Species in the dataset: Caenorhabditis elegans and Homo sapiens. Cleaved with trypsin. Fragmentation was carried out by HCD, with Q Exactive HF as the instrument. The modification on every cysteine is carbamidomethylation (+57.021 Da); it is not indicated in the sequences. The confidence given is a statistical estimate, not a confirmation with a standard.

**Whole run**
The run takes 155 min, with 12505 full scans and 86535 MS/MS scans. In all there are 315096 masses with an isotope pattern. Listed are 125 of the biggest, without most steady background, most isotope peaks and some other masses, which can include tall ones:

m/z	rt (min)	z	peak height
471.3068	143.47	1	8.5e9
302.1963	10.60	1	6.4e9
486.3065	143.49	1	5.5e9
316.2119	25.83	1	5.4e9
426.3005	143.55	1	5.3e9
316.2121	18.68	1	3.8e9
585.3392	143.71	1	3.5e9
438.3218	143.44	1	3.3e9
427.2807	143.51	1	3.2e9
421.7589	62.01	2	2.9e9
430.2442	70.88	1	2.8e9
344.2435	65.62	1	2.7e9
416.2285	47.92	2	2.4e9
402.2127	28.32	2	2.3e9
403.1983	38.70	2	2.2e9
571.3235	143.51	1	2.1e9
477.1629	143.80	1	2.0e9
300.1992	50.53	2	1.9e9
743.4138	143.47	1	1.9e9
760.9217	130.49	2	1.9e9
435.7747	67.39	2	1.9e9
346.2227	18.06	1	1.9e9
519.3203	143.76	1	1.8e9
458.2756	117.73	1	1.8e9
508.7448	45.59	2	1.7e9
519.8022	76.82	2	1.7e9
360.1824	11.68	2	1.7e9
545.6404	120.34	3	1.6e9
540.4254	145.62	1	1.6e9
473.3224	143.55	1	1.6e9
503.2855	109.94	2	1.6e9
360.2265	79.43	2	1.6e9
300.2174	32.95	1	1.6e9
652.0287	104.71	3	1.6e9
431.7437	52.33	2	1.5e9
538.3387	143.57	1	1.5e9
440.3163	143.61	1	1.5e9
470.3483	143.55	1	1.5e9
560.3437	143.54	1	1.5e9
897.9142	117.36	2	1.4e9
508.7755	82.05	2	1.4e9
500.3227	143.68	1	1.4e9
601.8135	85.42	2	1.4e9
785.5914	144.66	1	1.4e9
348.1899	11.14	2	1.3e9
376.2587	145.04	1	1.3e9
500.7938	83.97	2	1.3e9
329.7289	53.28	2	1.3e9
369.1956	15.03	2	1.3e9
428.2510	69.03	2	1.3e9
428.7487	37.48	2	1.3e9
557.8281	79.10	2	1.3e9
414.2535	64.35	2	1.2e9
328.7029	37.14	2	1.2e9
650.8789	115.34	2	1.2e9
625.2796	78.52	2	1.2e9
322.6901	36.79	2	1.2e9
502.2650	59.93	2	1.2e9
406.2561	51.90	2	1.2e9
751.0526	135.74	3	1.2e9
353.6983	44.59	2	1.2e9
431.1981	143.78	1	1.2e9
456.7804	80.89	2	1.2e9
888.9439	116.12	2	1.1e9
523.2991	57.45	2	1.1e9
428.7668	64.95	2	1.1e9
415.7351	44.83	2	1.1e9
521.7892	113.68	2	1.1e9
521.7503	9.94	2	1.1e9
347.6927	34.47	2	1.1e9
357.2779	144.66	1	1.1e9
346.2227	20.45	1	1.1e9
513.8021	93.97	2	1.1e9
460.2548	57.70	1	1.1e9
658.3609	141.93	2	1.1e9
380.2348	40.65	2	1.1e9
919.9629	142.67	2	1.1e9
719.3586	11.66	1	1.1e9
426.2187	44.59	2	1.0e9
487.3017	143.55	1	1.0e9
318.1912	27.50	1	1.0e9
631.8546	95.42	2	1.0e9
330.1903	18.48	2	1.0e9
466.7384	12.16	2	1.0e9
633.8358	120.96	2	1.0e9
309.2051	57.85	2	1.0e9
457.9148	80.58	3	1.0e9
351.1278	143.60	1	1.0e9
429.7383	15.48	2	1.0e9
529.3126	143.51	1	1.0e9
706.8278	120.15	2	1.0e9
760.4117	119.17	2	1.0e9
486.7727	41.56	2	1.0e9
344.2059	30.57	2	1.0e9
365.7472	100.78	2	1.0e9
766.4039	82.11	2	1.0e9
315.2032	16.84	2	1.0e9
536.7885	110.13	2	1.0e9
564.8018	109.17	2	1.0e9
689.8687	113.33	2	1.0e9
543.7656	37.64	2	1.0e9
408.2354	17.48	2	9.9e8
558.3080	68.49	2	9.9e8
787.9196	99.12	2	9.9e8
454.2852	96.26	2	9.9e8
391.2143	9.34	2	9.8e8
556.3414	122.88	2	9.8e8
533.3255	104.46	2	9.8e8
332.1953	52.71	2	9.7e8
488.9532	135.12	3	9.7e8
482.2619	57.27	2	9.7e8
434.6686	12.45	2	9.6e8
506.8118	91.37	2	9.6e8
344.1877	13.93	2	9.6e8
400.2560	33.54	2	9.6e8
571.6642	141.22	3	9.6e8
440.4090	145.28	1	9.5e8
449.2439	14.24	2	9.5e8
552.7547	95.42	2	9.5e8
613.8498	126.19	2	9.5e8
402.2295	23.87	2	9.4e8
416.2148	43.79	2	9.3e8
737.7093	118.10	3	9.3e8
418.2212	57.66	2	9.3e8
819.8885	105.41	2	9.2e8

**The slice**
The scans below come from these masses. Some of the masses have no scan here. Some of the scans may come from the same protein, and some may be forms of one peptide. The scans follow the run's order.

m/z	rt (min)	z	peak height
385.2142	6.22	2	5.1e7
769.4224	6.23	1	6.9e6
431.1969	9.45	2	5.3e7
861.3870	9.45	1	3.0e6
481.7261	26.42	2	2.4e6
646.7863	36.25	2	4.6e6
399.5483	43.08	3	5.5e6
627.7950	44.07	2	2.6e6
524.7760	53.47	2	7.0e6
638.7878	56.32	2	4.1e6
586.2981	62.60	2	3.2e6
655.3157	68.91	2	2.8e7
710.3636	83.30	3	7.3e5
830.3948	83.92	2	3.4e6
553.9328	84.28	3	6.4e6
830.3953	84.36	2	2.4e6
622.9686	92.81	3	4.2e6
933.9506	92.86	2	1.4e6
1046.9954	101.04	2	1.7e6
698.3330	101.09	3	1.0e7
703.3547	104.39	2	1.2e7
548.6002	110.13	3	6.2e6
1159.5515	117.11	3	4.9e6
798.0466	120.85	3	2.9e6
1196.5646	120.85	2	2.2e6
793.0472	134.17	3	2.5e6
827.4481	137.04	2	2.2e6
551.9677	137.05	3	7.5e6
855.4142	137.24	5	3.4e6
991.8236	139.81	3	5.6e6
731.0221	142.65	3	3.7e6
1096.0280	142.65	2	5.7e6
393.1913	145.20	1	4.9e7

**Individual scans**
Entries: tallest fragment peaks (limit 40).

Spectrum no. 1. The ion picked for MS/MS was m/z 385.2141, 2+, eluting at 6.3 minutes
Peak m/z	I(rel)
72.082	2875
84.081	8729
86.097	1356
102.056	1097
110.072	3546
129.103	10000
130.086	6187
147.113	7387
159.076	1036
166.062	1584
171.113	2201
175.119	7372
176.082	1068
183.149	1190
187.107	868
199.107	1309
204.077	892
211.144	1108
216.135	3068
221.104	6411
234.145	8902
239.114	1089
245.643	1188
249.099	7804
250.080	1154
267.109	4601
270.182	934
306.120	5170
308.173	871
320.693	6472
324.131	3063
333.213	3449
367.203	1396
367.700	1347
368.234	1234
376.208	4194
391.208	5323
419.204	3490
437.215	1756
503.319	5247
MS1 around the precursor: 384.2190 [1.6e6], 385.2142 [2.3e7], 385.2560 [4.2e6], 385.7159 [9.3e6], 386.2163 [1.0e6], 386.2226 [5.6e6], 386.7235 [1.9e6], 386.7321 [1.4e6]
Peptide call: EHGIVSK
Confidence: 0.99
Other candidates: none in contention
Protein: Probable enoyl-CoA hydratase, mitochondrial (ech-6, P34559)
Labelled peaks:
72.082	V immonium
84.081	K-NH3 immonium
86.097	L/I immonium
102.056	a1+
110.072	H immonium
129.103	y1-H2O+
130.086	y1-NH3+
147.113	y1+
171.113	int. GI
187.107	int. VS
216.135	y2-H2O+
234.145	y2+
239.114	a2+
249.099	b2-H2O+
267.109	b2+
270.182	int. GIV
306.120	b3-H2O+
308.173	int. HGI
320.693	y6++
324.131	b3+
333.213	y3+
376.208	p-H2O++
419.204	b4-H2O+
437.215	b4+
503.319	y5+

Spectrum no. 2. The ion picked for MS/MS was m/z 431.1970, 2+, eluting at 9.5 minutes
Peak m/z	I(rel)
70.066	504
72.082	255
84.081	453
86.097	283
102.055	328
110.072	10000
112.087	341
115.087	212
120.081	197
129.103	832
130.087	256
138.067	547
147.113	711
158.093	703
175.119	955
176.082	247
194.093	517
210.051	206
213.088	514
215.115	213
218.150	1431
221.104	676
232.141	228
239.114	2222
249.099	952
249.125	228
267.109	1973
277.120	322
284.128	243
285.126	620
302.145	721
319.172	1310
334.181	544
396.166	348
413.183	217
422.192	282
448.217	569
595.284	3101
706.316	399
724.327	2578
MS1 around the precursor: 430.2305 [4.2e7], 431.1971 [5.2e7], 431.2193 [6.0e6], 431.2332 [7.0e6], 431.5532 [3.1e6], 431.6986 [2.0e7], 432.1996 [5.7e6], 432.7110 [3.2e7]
Peptide call: HEFESGR
Confidence: 0.99
Other candidates: none in contention
Protein: GTP-binding protein cgp-1 (cgp-1, Q18905)
Labelled peaks:
102.055	E immonium
110.072	H immonium
112.087	R-NH3 immonium
120.081	F immonium
158.093	y1-NH3+
175.119	y1+
215.115	y2-NH3+
232.141	y2+
239.114	a2+
249.099	b2-H2O+
249.125	int. EF-CO
267.109	b2+
277.120	int. EF
302.145	y3-NH3+
319.172	y3+
396.166	b3-H2O+
422.192	p-H2O++
448.217	y4+
595.284	y5+
706.316	y6-H2O+
724.327	y6+

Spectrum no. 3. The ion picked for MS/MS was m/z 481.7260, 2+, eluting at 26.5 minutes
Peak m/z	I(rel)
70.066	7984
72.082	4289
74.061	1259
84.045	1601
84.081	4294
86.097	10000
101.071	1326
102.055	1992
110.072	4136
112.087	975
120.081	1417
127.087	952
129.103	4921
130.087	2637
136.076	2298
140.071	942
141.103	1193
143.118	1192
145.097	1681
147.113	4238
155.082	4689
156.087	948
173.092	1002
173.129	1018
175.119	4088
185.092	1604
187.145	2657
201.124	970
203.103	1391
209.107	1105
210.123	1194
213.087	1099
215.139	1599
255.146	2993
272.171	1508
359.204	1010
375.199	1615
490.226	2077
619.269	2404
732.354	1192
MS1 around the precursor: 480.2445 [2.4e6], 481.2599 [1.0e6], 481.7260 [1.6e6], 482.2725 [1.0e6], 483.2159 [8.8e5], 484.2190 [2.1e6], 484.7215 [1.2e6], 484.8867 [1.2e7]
Peptide call: ETLEDAER
Confidence: 0.99
Other candidates: none in contention
Protein: Alpha-actinin, sarcomeric (atn-1, Q23158)
Labelled peaks:
74.061	T immonium
84.045	E-H2O immonium
86.097	L/I immonium
102.055	a1+
112.087	R-NH3 immonium
175.119	y1+
203.103	a2+
213.087	b2-H2O+
375.199	y3+
490.226	y4+
619.269	y5+
732.354	y6+

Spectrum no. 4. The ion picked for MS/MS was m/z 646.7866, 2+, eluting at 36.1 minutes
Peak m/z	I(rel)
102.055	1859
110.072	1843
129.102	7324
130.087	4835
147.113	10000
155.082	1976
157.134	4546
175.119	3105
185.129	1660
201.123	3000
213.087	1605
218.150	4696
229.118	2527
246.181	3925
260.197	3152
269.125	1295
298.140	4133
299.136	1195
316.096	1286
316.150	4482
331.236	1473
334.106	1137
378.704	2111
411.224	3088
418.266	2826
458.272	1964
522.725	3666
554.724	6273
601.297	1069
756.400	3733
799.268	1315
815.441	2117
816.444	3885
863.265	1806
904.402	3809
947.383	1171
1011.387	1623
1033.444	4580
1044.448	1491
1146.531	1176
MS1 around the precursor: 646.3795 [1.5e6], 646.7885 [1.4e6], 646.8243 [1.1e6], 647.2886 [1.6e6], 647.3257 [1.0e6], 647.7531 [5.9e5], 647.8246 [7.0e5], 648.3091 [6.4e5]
Peptide call: ALPGNCGDM[+15.9949]DVK
Confidence: 0.90
Other candidates: none in contention
Protein: acylaminoacyl-peptidase (dpf-5, Q9TYX1)
Labelled peaks:
129.102	y1-H2O+
130.087	y1-NH3+
147.113	y1+
157.134	a2+
185.129	b2+
246.181	y2+
269.125	int. PGN
522.725	y10-CH4SO++
554.724	y10++
947.383	y9-CH4SO+
1011.387	y9+
1044.448	y10-CH4SO+

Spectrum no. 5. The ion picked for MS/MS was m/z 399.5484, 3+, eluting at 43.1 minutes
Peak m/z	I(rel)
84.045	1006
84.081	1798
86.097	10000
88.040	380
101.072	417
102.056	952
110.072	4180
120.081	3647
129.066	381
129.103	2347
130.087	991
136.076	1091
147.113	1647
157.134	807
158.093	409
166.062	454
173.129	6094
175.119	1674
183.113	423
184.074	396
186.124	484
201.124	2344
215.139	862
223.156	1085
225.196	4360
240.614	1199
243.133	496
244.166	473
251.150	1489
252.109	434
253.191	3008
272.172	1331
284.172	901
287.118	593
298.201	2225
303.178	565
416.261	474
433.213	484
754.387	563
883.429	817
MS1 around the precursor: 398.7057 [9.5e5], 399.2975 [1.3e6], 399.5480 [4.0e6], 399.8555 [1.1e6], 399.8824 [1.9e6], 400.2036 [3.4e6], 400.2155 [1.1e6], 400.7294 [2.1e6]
Peptide call: ISLEEQVNHK
Confidence: 0.99
Other candidates: none in contention
Protein: Lipid droplet-associated hydrolase (CELE_F26A3.1, Q93595)
Labelled peaks:
84.045	E-H2O immonium
84.081	K-NH3 immonium
86.097	L/I immonium
101.072	Q immonium
102.056	E immonium
110.072	H immonium
129.103	y1-H2O+
130.087	y1-NH3+
147.113	y1+
173.129	a2+
183.113	b2-H2O+
201.124	b2+
215.139	int. LE-CO
243.133	int. LE
252.109	int. NH
284.172	y2+
433.213	y7-H2O++
754.387	y6+
883.429	y7+

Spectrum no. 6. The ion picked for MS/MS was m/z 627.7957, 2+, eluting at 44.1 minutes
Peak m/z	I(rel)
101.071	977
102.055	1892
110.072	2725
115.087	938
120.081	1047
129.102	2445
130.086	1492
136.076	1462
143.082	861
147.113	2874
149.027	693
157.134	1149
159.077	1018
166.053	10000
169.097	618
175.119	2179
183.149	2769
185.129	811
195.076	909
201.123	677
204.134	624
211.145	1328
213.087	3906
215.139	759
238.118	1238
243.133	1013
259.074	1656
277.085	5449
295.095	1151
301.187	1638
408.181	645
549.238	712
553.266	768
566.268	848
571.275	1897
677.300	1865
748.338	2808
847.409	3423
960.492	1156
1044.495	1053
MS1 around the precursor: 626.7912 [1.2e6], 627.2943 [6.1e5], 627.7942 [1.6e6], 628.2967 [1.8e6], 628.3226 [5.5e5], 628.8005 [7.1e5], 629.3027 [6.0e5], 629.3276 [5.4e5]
Peptide call: AADGPHQAVLEM[+15.9949]
Confidence: 0.99
Other candidates: none in contention
Protein: acylaminoacyl-peptidase (dpf-5, Q9TYX1)
Labelled peaks:
101.071	Q immonium
102.055	E immonium
110.072	H immonium
115.087	a2+
143.082	b2+
166.053	y1+
215.139	int. LE-CO
243.133	int. LE
277.085	y2-H2O+
295.095	y2+
408.181	y3+
549.238	b6+
677.300	b7+
748.338	b8+
847.409	b9+
960.492	b10+

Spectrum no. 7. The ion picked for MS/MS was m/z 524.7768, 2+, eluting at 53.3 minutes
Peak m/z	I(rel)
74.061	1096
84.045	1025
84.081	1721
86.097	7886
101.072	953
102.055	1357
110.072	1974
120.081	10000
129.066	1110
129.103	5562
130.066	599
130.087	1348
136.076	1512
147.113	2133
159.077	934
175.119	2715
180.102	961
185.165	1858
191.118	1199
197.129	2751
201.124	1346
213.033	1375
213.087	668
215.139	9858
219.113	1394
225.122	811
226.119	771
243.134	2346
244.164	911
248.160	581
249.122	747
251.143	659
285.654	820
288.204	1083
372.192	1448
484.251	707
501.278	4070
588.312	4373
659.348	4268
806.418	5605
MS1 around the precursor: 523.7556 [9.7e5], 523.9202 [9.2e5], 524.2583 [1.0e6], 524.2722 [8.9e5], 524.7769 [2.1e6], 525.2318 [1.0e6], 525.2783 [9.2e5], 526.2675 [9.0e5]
Peptide call: EIFASPQTR
Confidence: 0.99
Other candidates: none in contention
Protein: UDP-N-acetylglucosamine/UDP-N-acetylgalactosamine transporter nstp-4 (nstp-4, O16658)
Labelled peaks:
74.061	T immonium
84.045	E-H2O immonium
86.097	L/I immonium
101.072	Q immonium
102.055	a1+
120.081	F immonium
159.077	int. AS
175.119	y1+
191.118	int. FA-CO
215.139	a2+
219.113	int. FA
225.122	b2-H2O+
226.119	int. PQ
243.134	b2+
251.143	y4++
285.654	y5-H2O++
372.192	b3-H2O+
484.251	y4-NH3+
501.278	y4+
588.312	y5+
659.348	y6+
806.418	y7+

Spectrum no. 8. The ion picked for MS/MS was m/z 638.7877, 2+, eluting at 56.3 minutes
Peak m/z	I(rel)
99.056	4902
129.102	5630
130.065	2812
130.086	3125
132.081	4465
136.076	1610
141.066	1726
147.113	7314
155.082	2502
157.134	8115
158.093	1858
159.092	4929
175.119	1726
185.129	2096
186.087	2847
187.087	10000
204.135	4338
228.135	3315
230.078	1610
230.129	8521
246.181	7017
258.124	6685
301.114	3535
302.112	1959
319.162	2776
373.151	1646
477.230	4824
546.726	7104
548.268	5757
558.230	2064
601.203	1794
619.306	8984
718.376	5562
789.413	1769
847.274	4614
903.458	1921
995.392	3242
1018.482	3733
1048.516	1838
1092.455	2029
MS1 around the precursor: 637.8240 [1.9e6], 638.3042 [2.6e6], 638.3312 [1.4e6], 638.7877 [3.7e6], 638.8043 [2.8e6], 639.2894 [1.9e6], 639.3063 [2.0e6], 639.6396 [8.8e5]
Relative to scan 4, the neutral mass is about 16.00 Da lighter. Recurring here: that scan's b2+, y1+ and y2+. Moved by the same mass, divided by the ion's charge: that scan's y9+ to 995.392, y10++ to 546.726.
Peptide call: ALPGNCGDMDVK
Confidence: 0.90
Other candidates: none in contention
Protein: acylaminoacyl-peptidase (dpf-5, Q9TYX1)
Labelled peaks:
129.102	y1-H2O+
130.086	y1-NH3+
147.113	y1+
157.134	a2+
185.129	b2+
246.181	y2+
546.726	y10++
601.203	int. PGNCGD
995.392	y9+
1092.455	y10+
Likely interfering peptide: AWDNAVAAGTDGK (2+, m/z 638.30): y2+ 204.135, b2+ 258.124, y3+ 319.162, b3+ 373.151, y5+ 477.230, y6+ 548.268, b5+ 558.230, y7+ 619.306, y8+ 718.376, y9+ 789.413, y10+ 903.458, y11+ 1018.482

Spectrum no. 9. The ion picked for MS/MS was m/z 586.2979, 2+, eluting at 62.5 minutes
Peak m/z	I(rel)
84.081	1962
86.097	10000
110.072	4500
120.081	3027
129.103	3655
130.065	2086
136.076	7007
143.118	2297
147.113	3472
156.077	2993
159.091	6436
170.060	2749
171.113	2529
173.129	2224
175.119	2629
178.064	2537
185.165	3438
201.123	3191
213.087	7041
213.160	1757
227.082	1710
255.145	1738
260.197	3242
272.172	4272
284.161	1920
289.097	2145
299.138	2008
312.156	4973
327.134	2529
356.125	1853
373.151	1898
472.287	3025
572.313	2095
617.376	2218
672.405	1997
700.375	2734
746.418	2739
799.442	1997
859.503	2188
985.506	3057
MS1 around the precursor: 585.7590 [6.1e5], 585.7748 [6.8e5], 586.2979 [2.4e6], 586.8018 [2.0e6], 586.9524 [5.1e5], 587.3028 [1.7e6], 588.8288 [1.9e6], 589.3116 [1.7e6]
Peptide call: WGEVQNSVPR
Confidence: 0.99
Other candidates: none in contention
Protein: Alpha-actinin, sarcomeric (atn-1, Q23158)
Labelled peaks:
159.091	W immonium
175.119	y1+
255.145	y2-NH3+
272.172	y2+
284.161	int. SVP
373.151	b3+
572.313	y5+
700.375	y6+
799.442	y7+
985.506	y9+

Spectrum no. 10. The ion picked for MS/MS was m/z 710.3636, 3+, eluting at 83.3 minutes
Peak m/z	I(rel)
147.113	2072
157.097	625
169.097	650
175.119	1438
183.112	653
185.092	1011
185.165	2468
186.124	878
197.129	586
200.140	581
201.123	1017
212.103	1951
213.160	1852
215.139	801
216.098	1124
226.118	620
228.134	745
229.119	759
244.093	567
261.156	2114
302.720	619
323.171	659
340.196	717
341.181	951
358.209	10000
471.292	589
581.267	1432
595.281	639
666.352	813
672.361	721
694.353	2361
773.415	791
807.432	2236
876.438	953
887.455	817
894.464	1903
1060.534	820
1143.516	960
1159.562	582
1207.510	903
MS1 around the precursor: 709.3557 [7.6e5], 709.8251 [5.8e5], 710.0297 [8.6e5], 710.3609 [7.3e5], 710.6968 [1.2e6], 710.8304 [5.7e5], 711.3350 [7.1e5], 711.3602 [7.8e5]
Peptide call: LNESHLISPSYNTNSIPNK at M+1
Confidence: 0.99
Other candidates: none in contention
Protein: C2 domain-containing protein (tmem-24, H2KYE1)
Labelled peaks:
147.113	y1+
157.097	int. SP-CO
183.112	int. IS-H2O
185.092	int. SP
200.140	a2+
201.123	int. IS
212.103	int. PN
216.098	int. NT
228.134	b2+
244.093	int. NE
261.156	y2+
340.196	y3-H2O+
341.181	y3-NH3+
358.209	y3+
471.292	y4+
581.267	b5+
666.352	a6+
672.361	y6+
694.353	b6+
773.415	y7+
807.432	b7+
887.455	y8+
894.464	b8+
1060.534	b10-H2O+

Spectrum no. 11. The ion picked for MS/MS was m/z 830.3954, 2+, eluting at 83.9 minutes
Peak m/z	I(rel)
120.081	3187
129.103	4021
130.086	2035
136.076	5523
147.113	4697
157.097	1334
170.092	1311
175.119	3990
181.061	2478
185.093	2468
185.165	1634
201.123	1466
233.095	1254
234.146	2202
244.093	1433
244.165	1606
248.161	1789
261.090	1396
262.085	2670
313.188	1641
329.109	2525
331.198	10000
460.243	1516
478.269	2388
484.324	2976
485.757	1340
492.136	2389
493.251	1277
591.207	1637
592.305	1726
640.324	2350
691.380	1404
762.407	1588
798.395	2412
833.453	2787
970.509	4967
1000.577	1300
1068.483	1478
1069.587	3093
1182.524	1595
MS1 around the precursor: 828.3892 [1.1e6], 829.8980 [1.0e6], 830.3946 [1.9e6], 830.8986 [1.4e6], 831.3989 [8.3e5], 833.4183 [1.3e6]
Peptide call: NM[+15.9949]DDVVHAAVNFPSK
Confidence: 0.99
Other candidates: none in contention
Protein: GTP-binding protein cgp-1 (cgp-1, Q18905)
Labelled peaks:
120.081	F immonium
129.103	y1-H2O+
130.086	y1-NH3+
147.113	y1+
157.097	int. PS-CO
185.093	int. PS
234.146	y2+
262.085	b2+
313.188	y3-H2O+
331.198	y3+
478.269	y4+
485.757	y9++
492.136	b4+
591.207	b5+
592.305	y5+
691.380	y6+
762.407	y7+
798.395	p-CH4SO++
833.453	y8+
970.509	y9+
1068.483	b10+
1069.587	y10+
1182.524	b11+

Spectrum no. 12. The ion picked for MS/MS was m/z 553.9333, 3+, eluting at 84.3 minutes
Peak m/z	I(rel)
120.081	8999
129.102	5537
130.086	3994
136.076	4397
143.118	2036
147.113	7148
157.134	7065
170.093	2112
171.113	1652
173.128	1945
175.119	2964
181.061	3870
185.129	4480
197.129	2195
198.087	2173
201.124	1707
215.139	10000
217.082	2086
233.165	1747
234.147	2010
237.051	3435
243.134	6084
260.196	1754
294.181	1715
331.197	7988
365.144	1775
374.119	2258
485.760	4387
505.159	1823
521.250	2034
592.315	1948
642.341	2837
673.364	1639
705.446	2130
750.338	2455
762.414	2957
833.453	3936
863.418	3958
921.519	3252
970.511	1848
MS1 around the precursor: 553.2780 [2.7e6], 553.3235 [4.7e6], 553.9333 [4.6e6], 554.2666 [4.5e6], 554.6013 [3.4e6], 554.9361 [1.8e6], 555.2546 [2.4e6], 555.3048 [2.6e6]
The same neutral mass as scan 11, in a different charge state and at about the same time. The peaks in common include scan 11's y1+, y2+, y3+, y5+, y7+, y8+, y9+ and y9++.
Peptide call: NM[+15.9949]DDVVHAAVNFPSK
Confidence: 0.99
Other candidates: none in contention
Protein: GTP-binding protein cgp-1 (cgp-1, Q18905)
Labelled peaks:
120.081	F immonium
129.102	y1-H2O+
130.086	y1-NH3+
147.113	y1+
198.087	b2-CH4SO+
234.147	y2+
331.197	y3+
485.760	y9++
592.315	y5+
642.341	y12++
673.364	y6-H2O+
762.414	y7+
833.453	y8+
970.511	y9+

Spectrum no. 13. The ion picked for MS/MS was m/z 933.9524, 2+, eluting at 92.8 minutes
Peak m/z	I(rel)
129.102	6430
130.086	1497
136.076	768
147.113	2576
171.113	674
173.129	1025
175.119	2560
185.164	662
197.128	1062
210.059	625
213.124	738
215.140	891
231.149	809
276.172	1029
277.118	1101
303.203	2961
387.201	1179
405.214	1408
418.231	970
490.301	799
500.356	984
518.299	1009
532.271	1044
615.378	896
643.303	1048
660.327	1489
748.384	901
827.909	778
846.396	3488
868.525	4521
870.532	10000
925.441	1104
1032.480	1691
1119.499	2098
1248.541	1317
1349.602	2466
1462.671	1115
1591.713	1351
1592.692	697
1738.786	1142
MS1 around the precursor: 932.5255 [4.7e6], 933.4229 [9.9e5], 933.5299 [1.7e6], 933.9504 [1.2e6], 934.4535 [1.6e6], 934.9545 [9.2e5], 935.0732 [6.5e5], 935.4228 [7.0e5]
Peptide call: KFELTESWGEQNDGVK
Confidence: 0.99
Other candidates: none in contention
Protein: acylaminoacyl-peptidase (dpf-5, Q9TYX1)
Labelled peaks:
129.102	y1-H2O+
130.086	y1-NH3+
147.113	y1+
197.128	int. LT-H2O
215.140	int. LT
276.172	b2+
277.118	int. FE
303.203	y3+
387.201	b3-H2O+
405.214	b3+
418.231	y4+
490.301	a4+
518.299	b4+
532.271	y5+
643.303	y6-NH3+
660.327	y6+
748.384	b6+
846.396	y8+
925.441	p-NH3++
1032.480	y9+
1119.499	y10+
1248.541	y11+
1349.602	y12+
1462.671	y13+
1591.713	y14+
1738.786	y15+

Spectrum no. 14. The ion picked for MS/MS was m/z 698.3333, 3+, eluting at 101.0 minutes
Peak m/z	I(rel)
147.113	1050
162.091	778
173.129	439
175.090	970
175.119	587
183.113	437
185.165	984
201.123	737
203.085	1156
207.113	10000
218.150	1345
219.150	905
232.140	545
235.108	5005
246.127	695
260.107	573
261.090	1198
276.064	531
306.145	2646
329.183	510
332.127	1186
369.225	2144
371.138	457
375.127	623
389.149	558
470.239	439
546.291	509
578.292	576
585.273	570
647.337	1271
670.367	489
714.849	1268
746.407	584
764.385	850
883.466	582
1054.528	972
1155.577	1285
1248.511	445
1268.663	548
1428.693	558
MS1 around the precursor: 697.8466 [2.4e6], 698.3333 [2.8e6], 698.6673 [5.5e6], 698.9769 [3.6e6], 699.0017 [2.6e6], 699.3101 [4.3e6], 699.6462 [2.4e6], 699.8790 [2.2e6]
Peptide call: SFAMEVCLTGNHVTAQEAK
Confidence: 0.99
Other candidates: none in contention
Protein: Probable enoyl-CoA hydratase, mitochondrial (ech-6, P34559)
Labelled peaks:
147.113	y1+
175.090	int. AM-CO
201.123	y2-NH3+
203.085	int. AM
207.113	a2+
218.150	y2+
235.108	b2+
260.107	int. VC
261.090	int. ME
306.145	b3+
329.183	y3-H2O+
332.127	int. AME
371.138	int. EVC-H2O
389.149	int. EVC
546.291	y5+
578.292	y11++
647.337	y6+
714.849	y13++
746.407	y7+
764.385	y14++
883.466	y8+
1054.528	y10+
1155.577	y11+
1268.663	y12+
1428.693	y13+

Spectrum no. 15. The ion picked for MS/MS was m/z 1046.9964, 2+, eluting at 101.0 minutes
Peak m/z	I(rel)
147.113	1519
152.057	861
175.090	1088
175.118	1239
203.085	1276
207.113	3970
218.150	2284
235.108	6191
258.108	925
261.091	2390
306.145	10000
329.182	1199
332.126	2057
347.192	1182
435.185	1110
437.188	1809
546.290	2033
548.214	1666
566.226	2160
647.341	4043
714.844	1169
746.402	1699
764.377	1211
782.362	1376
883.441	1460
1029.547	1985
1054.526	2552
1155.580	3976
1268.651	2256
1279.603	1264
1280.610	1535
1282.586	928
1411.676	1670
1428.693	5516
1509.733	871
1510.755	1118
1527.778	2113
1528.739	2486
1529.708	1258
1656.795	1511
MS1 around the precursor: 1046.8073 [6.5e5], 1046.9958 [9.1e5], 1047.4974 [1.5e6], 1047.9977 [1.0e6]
Same neutral mass as scan 14, in a different charge state and at about the same time. Shared peaks include that scan's y6+, y7+, y10+, y11+, y12+, y13+, y13++ and y14++.
Peptide call: SFAMEVCLTGNHVTAQEAK
Confidence: 0.99
Other candidates: none in contention
Protein: Probable enoyl-CoA hydratase, mitochondrial (ech-6, P34559)
Labelled peaks:
147.113	y1+
175.090	int. AM-CO
203.085	int. AM
207.113	a2+
218.150	y2+
235.108	b2+
258.108	int. QE
261.091	int. ME
306.145	b3+
329.182	y3-H2O+
332.126	int. AME
347.192	y3+
437.188	b4+
546.290	y5+
548.214	b5-H2O+
566.226	b5+
647.341	y6+
714.844	y13++
746.402	y7+
764.377	y14++
1054.526	y10+
1155.580	y11+
1268.651	y12+
1411.676	y13-NH3+
1428.693	y13+
1509.733	y14-H2O+
1510.755	y14-NH3+
1527.778	y14+
1529.708	b14-H2O+
1656.795	y15+

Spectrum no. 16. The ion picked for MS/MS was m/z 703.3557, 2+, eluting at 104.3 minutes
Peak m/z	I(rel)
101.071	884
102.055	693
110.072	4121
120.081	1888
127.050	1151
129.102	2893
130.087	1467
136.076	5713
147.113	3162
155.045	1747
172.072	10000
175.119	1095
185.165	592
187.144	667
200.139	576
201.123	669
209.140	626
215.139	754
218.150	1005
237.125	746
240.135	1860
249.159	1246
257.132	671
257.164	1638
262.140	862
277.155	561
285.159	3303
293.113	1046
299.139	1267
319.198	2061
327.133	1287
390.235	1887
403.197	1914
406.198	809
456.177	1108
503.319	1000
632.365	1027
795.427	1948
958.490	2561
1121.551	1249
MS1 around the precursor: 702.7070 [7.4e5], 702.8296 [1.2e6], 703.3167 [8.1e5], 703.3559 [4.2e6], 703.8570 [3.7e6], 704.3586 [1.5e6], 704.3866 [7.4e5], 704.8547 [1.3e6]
Peptide call: GNLYYYELATAK
Confidence: 0.99
Other candidates: none in contention
Protein: acylaminoacyl-peptidase (dpf-5, Q9TYX1)
Labelled peaks:
102.055	E immonium
129.102	y1-H2O+
130.087	y1-NH3+
136.076	Y immonium
147.113	y1+
155.045	b2-NH3+
172.072	b2+
200.139	y2-H2O+
201.123	y2-NH3+
218.150	y2+
249.159	int. LY-CO
257.164	a3+
277.155	int. LY
285.159	b3+
293.113	int. YE
299.139	int. YY-CO
319.198	y3+
327.133	int. YY
390.235	y4+
406.198	int. YEL
456.177	int. YYE
503.319	y5+
632.365	y6+
795.427	y7+
958.490	y8+
1121.551	y9+

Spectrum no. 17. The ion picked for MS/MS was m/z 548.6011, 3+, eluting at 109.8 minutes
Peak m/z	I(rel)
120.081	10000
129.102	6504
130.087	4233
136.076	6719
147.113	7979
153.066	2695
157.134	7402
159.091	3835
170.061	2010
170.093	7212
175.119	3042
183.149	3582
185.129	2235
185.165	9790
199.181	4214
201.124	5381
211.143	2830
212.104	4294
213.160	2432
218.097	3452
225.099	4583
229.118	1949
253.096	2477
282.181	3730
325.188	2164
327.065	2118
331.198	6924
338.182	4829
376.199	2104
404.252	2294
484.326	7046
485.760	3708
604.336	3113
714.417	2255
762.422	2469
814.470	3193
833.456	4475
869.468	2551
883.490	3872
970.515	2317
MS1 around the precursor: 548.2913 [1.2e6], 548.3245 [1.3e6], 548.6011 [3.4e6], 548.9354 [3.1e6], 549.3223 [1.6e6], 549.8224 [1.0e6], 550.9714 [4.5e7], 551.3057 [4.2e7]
Against scan 11, the neutral mass is about 15.99 Da lighter. The peaks in common include scan 11's y1+, y3+, y7+, y8+, y9+ and y9++.
Peptide call: NMDDVVHAAVNFPSK
Confidence: 0.90
Other candidates: none in contention
Protein: GTP-binding protein cgp-1 (cgp-1, Q18905)
Labelled peaks:
120.081	F immonium
129.102	y1-H2O+
130.087	y1-NH3+
147.113	y1+
218.097	a2+
331.198	y3+
485.760	y9++
762.422	y7+
833.456	y8+
970.515	y9+

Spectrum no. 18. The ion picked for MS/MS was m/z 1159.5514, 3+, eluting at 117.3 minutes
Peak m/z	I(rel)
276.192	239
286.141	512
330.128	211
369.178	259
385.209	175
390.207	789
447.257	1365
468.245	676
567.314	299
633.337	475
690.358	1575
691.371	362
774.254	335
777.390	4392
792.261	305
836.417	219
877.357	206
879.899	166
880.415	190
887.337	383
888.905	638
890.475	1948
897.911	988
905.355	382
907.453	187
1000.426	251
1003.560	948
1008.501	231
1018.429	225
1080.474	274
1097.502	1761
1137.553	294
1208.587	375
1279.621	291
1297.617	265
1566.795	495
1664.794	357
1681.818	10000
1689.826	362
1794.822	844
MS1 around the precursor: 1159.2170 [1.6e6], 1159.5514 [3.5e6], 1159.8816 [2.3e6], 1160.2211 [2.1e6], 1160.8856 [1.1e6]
Peptide call: no peptide assigned

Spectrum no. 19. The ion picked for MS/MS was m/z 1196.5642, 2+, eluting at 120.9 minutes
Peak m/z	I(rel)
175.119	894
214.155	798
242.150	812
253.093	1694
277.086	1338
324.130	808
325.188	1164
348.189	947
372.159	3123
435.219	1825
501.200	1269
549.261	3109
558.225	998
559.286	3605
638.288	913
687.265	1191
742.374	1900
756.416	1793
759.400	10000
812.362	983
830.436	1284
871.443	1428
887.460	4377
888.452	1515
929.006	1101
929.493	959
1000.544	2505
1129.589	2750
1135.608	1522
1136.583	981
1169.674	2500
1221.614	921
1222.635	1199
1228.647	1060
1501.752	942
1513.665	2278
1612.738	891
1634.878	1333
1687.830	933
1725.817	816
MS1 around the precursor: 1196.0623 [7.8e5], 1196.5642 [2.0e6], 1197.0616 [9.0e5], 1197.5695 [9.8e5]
Peptide call: QLM[+15.9949]EGEGECLVELGAPINSNSK at M+1
Confidence: 0.99
Other candidates: none in contention
Protein: GTP-binding protein cgp-1 (cgp-1, Q18905)
Labelled peaks:
214.155	a2+
242.150	b2+
277.086	int. M[+15.9949]E
325.188	b3-CH4SO+
348.189	y3+
372.159	b3-NH3+
435.219	y4+
501.200	b4-NH3+
549.261	y5+
558.225	b5-NH3+
687.265	b6-NH3+
742.374	y7-NH3+
759.400	y7+
830.436	y8+
887.460	y9+
1000.544	y10+
1129.589	y11+
1228.647	y12+
1501.752	y14+
1687.830	y16+

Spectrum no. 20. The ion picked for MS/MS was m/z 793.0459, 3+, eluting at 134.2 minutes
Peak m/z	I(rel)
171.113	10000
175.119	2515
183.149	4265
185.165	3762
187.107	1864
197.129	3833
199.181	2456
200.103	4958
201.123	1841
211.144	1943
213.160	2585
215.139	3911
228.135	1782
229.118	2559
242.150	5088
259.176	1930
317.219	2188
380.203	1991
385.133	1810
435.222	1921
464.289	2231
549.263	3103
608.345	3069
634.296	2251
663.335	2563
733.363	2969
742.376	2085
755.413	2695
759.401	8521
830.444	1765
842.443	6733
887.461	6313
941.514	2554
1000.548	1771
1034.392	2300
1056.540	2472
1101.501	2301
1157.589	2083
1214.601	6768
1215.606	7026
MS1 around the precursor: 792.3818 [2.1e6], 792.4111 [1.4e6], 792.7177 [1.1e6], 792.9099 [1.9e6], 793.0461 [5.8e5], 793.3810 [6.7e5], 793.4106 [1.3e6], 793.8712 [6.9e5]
Peptide call: QLMEGEGECLVELGAPINSNSK at M+2
Confidence: 0.90
Other candidates: none in contention
Protein: GTP-binding protein cgp-1 (cgp-1, Q18905)
Labelled peaks:
242.150	b2+
380.203	y7++
435.222	y4+
549.263	y5+
742.376	y7-NH3+
759.401	y7+
830.444	y8+
887.461	y9+
1000.548	y10+
1034.392	b9+

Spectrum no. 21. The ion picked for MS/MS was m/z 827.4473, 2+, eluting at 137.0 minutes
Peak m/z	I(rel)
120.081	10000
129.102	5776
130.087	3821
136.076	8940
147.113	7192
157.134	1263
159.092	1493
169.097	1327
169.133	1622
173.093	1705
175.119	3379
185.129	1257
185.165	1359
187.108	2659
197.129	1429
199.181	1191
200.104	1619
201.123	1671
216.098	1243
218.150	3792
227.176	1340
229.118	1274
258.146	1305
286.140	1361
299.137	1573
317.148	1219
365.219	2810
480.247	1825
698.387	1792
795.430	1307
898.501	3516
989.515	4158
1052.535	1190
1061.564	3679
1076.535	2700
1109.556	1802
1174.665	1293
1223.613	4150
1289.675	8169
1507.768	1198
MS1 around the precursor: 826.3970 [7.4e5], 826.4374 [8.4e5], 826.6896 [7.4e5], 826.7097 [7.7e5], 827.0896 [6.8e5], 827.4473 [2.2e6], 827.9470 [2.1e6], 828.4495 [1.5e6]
Peptide call: IAERLDSLYLDFAK
Confidence: 0.99
Other candidates: none in contention
Protein: Alpha-actinin, sarcomeric (atn-1, Q23158)
Labelled peaks:
120.081	F immonium
129.102	y1-H2O+
130.087	y1-NH3+
136.076	Y immonium
147.113	y1+
157.134	a2+
185.129	b2+
201.123	y2-NH3+
218.150	y2+
229.118	int. LD
365.219	y3+
480.247	y4+
698.387	b6+
898.501	b8+
1061.564	b9+
1289.675	b11+

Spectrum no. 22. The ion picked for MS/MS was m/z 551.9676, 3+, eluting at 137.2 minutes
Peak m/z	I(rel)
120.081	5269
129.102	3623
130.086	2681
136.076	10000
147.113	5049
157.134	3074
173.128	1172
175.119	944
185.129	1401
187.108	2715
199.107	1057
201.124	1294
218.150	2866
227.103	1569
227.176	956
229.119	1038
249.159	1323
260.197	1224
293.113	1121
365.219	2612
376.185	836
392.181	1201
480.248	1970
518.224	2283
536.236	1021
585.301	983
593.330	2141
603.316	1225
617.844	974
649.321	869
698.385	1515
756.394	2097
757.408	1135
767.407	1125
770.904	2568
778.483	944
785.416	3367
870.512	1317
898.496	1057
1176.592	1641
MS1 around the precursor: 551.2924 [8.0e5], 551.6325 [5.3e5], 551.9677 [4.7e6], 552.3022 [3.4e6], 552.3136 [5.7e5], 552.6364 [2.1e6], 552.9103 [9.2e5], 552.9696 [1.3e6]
Same neutral mass as scan 21, at another charge and at about the same time. Recurring here: that scan's b2+, b6+, b8+, y1+, y2+, y3+ and y4+.
Peptide call: IAERLDSLYLDFAK
Confidence: 0.99
Other candidates: none in contention
Protein: Alpha-actinin, sarcomeric (atn-1, Q23158)
Labelled peaks:
120.081	F immonium
129.102	y1-H2O+
130.086	y1-NH3+
136.076	Y immonium
147.113	y1+
157.134	a2+
185.129	b2+
201.124	y2-NH3+
218.150	y2+
229.119	int. LD
365.219	y3+
376.185	int. LDF
392.181	int. YLD
480.248	y4+
593.330	y5+
698.385	b6+
756.394	y6+
767.407	b7-H2O+
770.904	y13++
785.416	b7+
898.496	b8+

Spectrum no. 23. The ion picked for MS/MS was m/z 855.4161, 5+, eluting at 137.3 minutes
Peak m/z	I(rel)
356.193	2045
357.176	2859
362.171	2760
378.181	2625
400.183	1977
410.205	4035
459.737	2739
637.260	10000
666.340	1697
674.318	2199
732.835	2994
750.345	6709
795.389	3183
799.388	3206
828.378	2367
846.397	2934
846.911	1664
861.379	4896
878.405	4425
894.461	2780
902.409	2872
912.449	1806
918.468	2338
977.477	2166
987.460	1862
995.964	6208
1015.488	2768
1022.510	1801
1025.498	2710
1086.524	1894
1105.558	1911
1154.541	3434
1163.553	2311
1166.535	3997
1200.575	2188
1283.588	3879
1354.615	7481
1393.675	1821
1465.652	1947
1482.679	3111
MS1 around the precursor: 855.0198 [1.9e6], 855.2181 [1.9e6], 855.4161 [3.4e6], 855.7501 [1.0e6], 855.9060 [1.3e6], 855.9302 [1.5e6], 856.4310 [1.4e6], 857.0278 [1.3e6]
Peptide call: TSSVGNDILGFDVHGNIVNKPDPHNHNLDWVQIGSDCAK at M+3
Confidence: 0.45
Other candidates: TSSVGN[+0.9840]DILGFDVHGNIVNKPDPHNHNLDWVQIGSDCAK at M+2 [0.05]
Protein: GTP-binding protein cgp-1 (cgp-1, Q18905), if the peptide is right
Labelled peaks, assuming the first:
357.176	b4-H2O+
362.171	int. FDV
378.181	y3+
400.183	int. GNDI
637.260	y6+
750.345	y7+
861.379	y8-NH3+
878.405	y8+
977.477	y9+
987.460	y17-NH3++
995.964	y17++
1163.553	y10+
1482.679	b15-NH3+

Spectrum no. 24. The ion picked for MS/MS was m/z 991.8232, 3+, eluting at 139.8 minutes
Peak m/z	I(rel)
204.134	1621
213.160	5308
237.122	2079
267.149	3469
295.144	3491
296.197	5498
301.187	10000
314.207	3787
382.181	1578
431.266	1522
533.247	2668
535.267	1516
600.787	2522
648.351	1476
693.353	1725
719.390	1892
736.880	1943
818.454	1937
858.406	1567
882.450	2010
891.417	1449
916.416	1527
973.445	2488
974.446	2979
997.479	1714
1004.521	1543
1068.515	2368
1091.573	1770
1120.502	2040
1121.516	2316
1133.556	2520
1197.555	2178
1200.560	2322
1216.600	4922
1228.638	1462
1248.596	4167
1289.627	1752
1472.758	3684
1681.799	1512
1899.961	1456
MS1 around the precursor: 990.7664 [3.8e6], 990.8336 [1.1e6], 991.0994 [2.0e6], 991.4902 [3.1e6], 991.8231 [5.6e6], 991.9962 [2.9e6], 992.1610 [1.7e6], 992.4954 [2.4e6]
Peptide call: VLTYPPSNHPLDEVNVEADYAINM[+15.9949]VR at M+1
Confidence: 0.90
Other candidates: none in contention
Protein: acylaminoacyl-peptidase (dpf-5, Q9TYX1)
Labelled peaks:
213.160	b2+
296.197	b3-H2O+
314.207	b3+
533.247	int. PPSNH
535.267	y4+
648.351	y5+
719.390	y6+
818.454	y7-CH4SO+
882.450	y7+
997.479	y8+
1004.521	y9-CH4SO+
1068.515	y9+
1133.556	y10-CH4SO+
1197.555	y10+
1216.600	y22-CH4SO++
1248.596	y22++

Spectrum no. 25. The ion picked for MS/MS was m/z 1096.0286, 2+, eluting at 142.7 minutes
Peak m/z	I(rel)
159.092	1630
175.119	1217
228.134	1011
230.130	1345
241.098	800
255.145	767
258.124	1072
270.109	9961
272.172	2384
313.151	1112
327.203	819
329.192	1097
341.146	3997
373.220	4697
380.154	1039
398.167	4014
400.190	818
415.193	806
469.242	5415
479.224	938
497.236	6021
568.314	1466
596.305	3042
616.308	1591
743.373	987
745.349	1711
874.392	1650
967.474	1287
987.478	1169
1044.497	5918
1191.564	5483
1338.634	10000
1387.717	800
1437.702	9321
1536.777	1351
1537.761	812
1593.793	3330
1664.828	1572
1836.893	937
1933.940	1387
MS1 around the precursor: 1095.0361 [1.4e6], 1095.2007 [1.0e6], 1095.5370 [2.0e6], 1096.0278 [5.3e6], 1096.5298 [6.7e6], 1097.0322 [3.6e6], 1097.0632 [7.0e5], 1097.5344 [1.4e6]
Peptide call: WAPGDAGVVFFGLEEQDTPR
Confidence: 0.99
Other candidates: none in contention
Protein: acylaminoacyl-peptidase (dpf-5, Q9TYX1)
Labelled peaks:
159.092	W immonium
175.119	y1+
228.134	int. AGV
230.130	a2+
255.145	y2-NH3+
258.124	b2+
270.109	int. PGD
272.172	y2+
327.203	int. AGVV
341.146	int. APGD
373.220	y3+
398.167	int. PGDAG
497.236	int. PGDAGV
616.308	y5+
745.349	y6+
874.392	y7+
967.474	y18++
987.478	y8+
1044.497	y9+
1191.564	y10+
1338.634	y11+
1437.702	y12+
1536.777	y13+
1593.793	y14+
1664.828	y15+
1836.893	y17+
1933.940	y18+

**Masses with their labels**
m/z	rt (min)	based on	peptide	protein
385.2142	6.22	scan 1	EHGIVSK	ech-6
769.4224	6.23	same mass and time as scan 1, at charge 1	EHGIVSK	ech-6
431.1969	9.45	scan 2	HEFESGR	cgp-1
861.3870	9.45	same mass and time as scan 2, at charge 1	HEFESGR	cgp-1
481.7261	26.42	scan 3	ETLEDAER	atn-1
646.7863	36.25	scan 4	ALPGNCGDM[+15.9949]DVK	dpf-5
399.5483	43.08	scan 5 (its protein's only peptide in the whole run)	ISLEEQVNHK	Lipid droplet-associated hydrolase (Q93595) (rests on one peptide)
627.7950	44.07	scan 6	AADGPHQAVLEM[+15.9949]	dpf-5
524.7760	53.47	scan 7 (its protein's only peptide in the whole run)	EIFASPQTR	nstp-4 (rests on one peptide)
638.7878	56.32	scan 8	ALPGNCGDMDVK	dpf-5
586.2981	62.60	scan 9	WGEVQNSVPR	atn-1
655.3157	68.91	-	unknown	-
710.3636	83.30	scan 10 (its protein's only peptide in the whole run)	LNESHLISPSYNTNSIPNK at M+1	tmem-24 (rests on one peptide)
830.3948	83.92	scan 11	NM[+15.9949]DDVVHAAVNFPSK	cgp-1
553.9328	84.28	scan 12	NM[+15.9949]DDVVHAAVNFPSK	cgp-1
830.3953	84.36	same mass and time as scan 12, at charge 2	NM[+15.9949]DDVVHAAVNFPSK	cgp-1
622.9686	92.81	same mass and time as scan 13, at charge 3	KFELTESWGEQNDGVK	dpf-5
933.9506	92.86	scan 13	KFELTESWGEQNDGVK	dpf-5
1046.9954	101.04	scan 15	SFAMEVCLTGNHVTAQEAK	ech-6
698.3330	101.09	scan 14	SFAMEVCLTGNHVTAQEAK	ech-6
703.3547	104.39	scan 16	GNLYYYELATAK	dpf-5
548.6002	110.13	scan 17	NMDDVVHAAVNFPSK	cgp-1
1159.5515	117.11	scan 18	unknown	-
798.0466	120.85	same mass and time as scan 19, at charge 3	QLM[+15.9949]EGEGECLVELGAPINSNSK at M+1	cgp-1
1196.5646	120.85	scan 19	QLM[+15.9949]EGEGECLVELGAPINSNSK at M+1	cgp-1
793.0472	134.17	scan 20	QLMEGEGECLVELGAPINSNSK at M+2	cgp-1
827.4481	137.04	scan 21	IAERLDSLYLDFAK	atn-1
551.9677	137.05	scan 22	IAERLDSLYLDFAK	atn-1
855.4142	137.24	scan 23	TSSVGNDILGFDVHGNIVNKPDPHNHNLDWVQIGSDCAK at M+3 (only a guess)	cgp-1, if the peptide is right
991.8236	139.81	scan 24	VLTYPPSNHPLDEVNVEADYAINM[+15.9949]VR at M+1	dpf-5
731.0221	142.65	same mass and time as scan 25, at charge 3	WAPGDAGVVFFGLEEQDTPR	dpf-5
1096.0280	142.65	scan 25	WAPGDAGVVFFGLEEQDTPR	dpf-5
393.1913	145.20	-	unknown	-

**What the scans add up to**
- Scans 1, 14 and 15: 2 peptides of Probable enoyl-CoA hydratase, mitochondrial (ech-6, P34559). These scans cover residues 184-209 of its 288 residues.
- Scans 2, 11, 12, 17, 19 and 20: 3 peptides of GTP-binding protein cgp-1 (cgp-1, Q18905). These scans cover residues 58-79, 181-187 and 321-335 of its 613 residues. Scan 23 may belong here too.
- Scans 3, 9, 21 and 22: 3 peptides of Alpha-actinin, sarcomeric (atn-1, Q23158). These scans cover residues 526-547 and 636-645 of its 920 residues.
- Scans 4, 6, 8, 13, 16, 24 and 25: 6 peptides of acylaminoacyl-peptidase (dpf-5, Q9TYX1). These scans cover residues 204-219, 250-269, 280-291, 320-331, 554-565 and 704-729 of its 737 residues.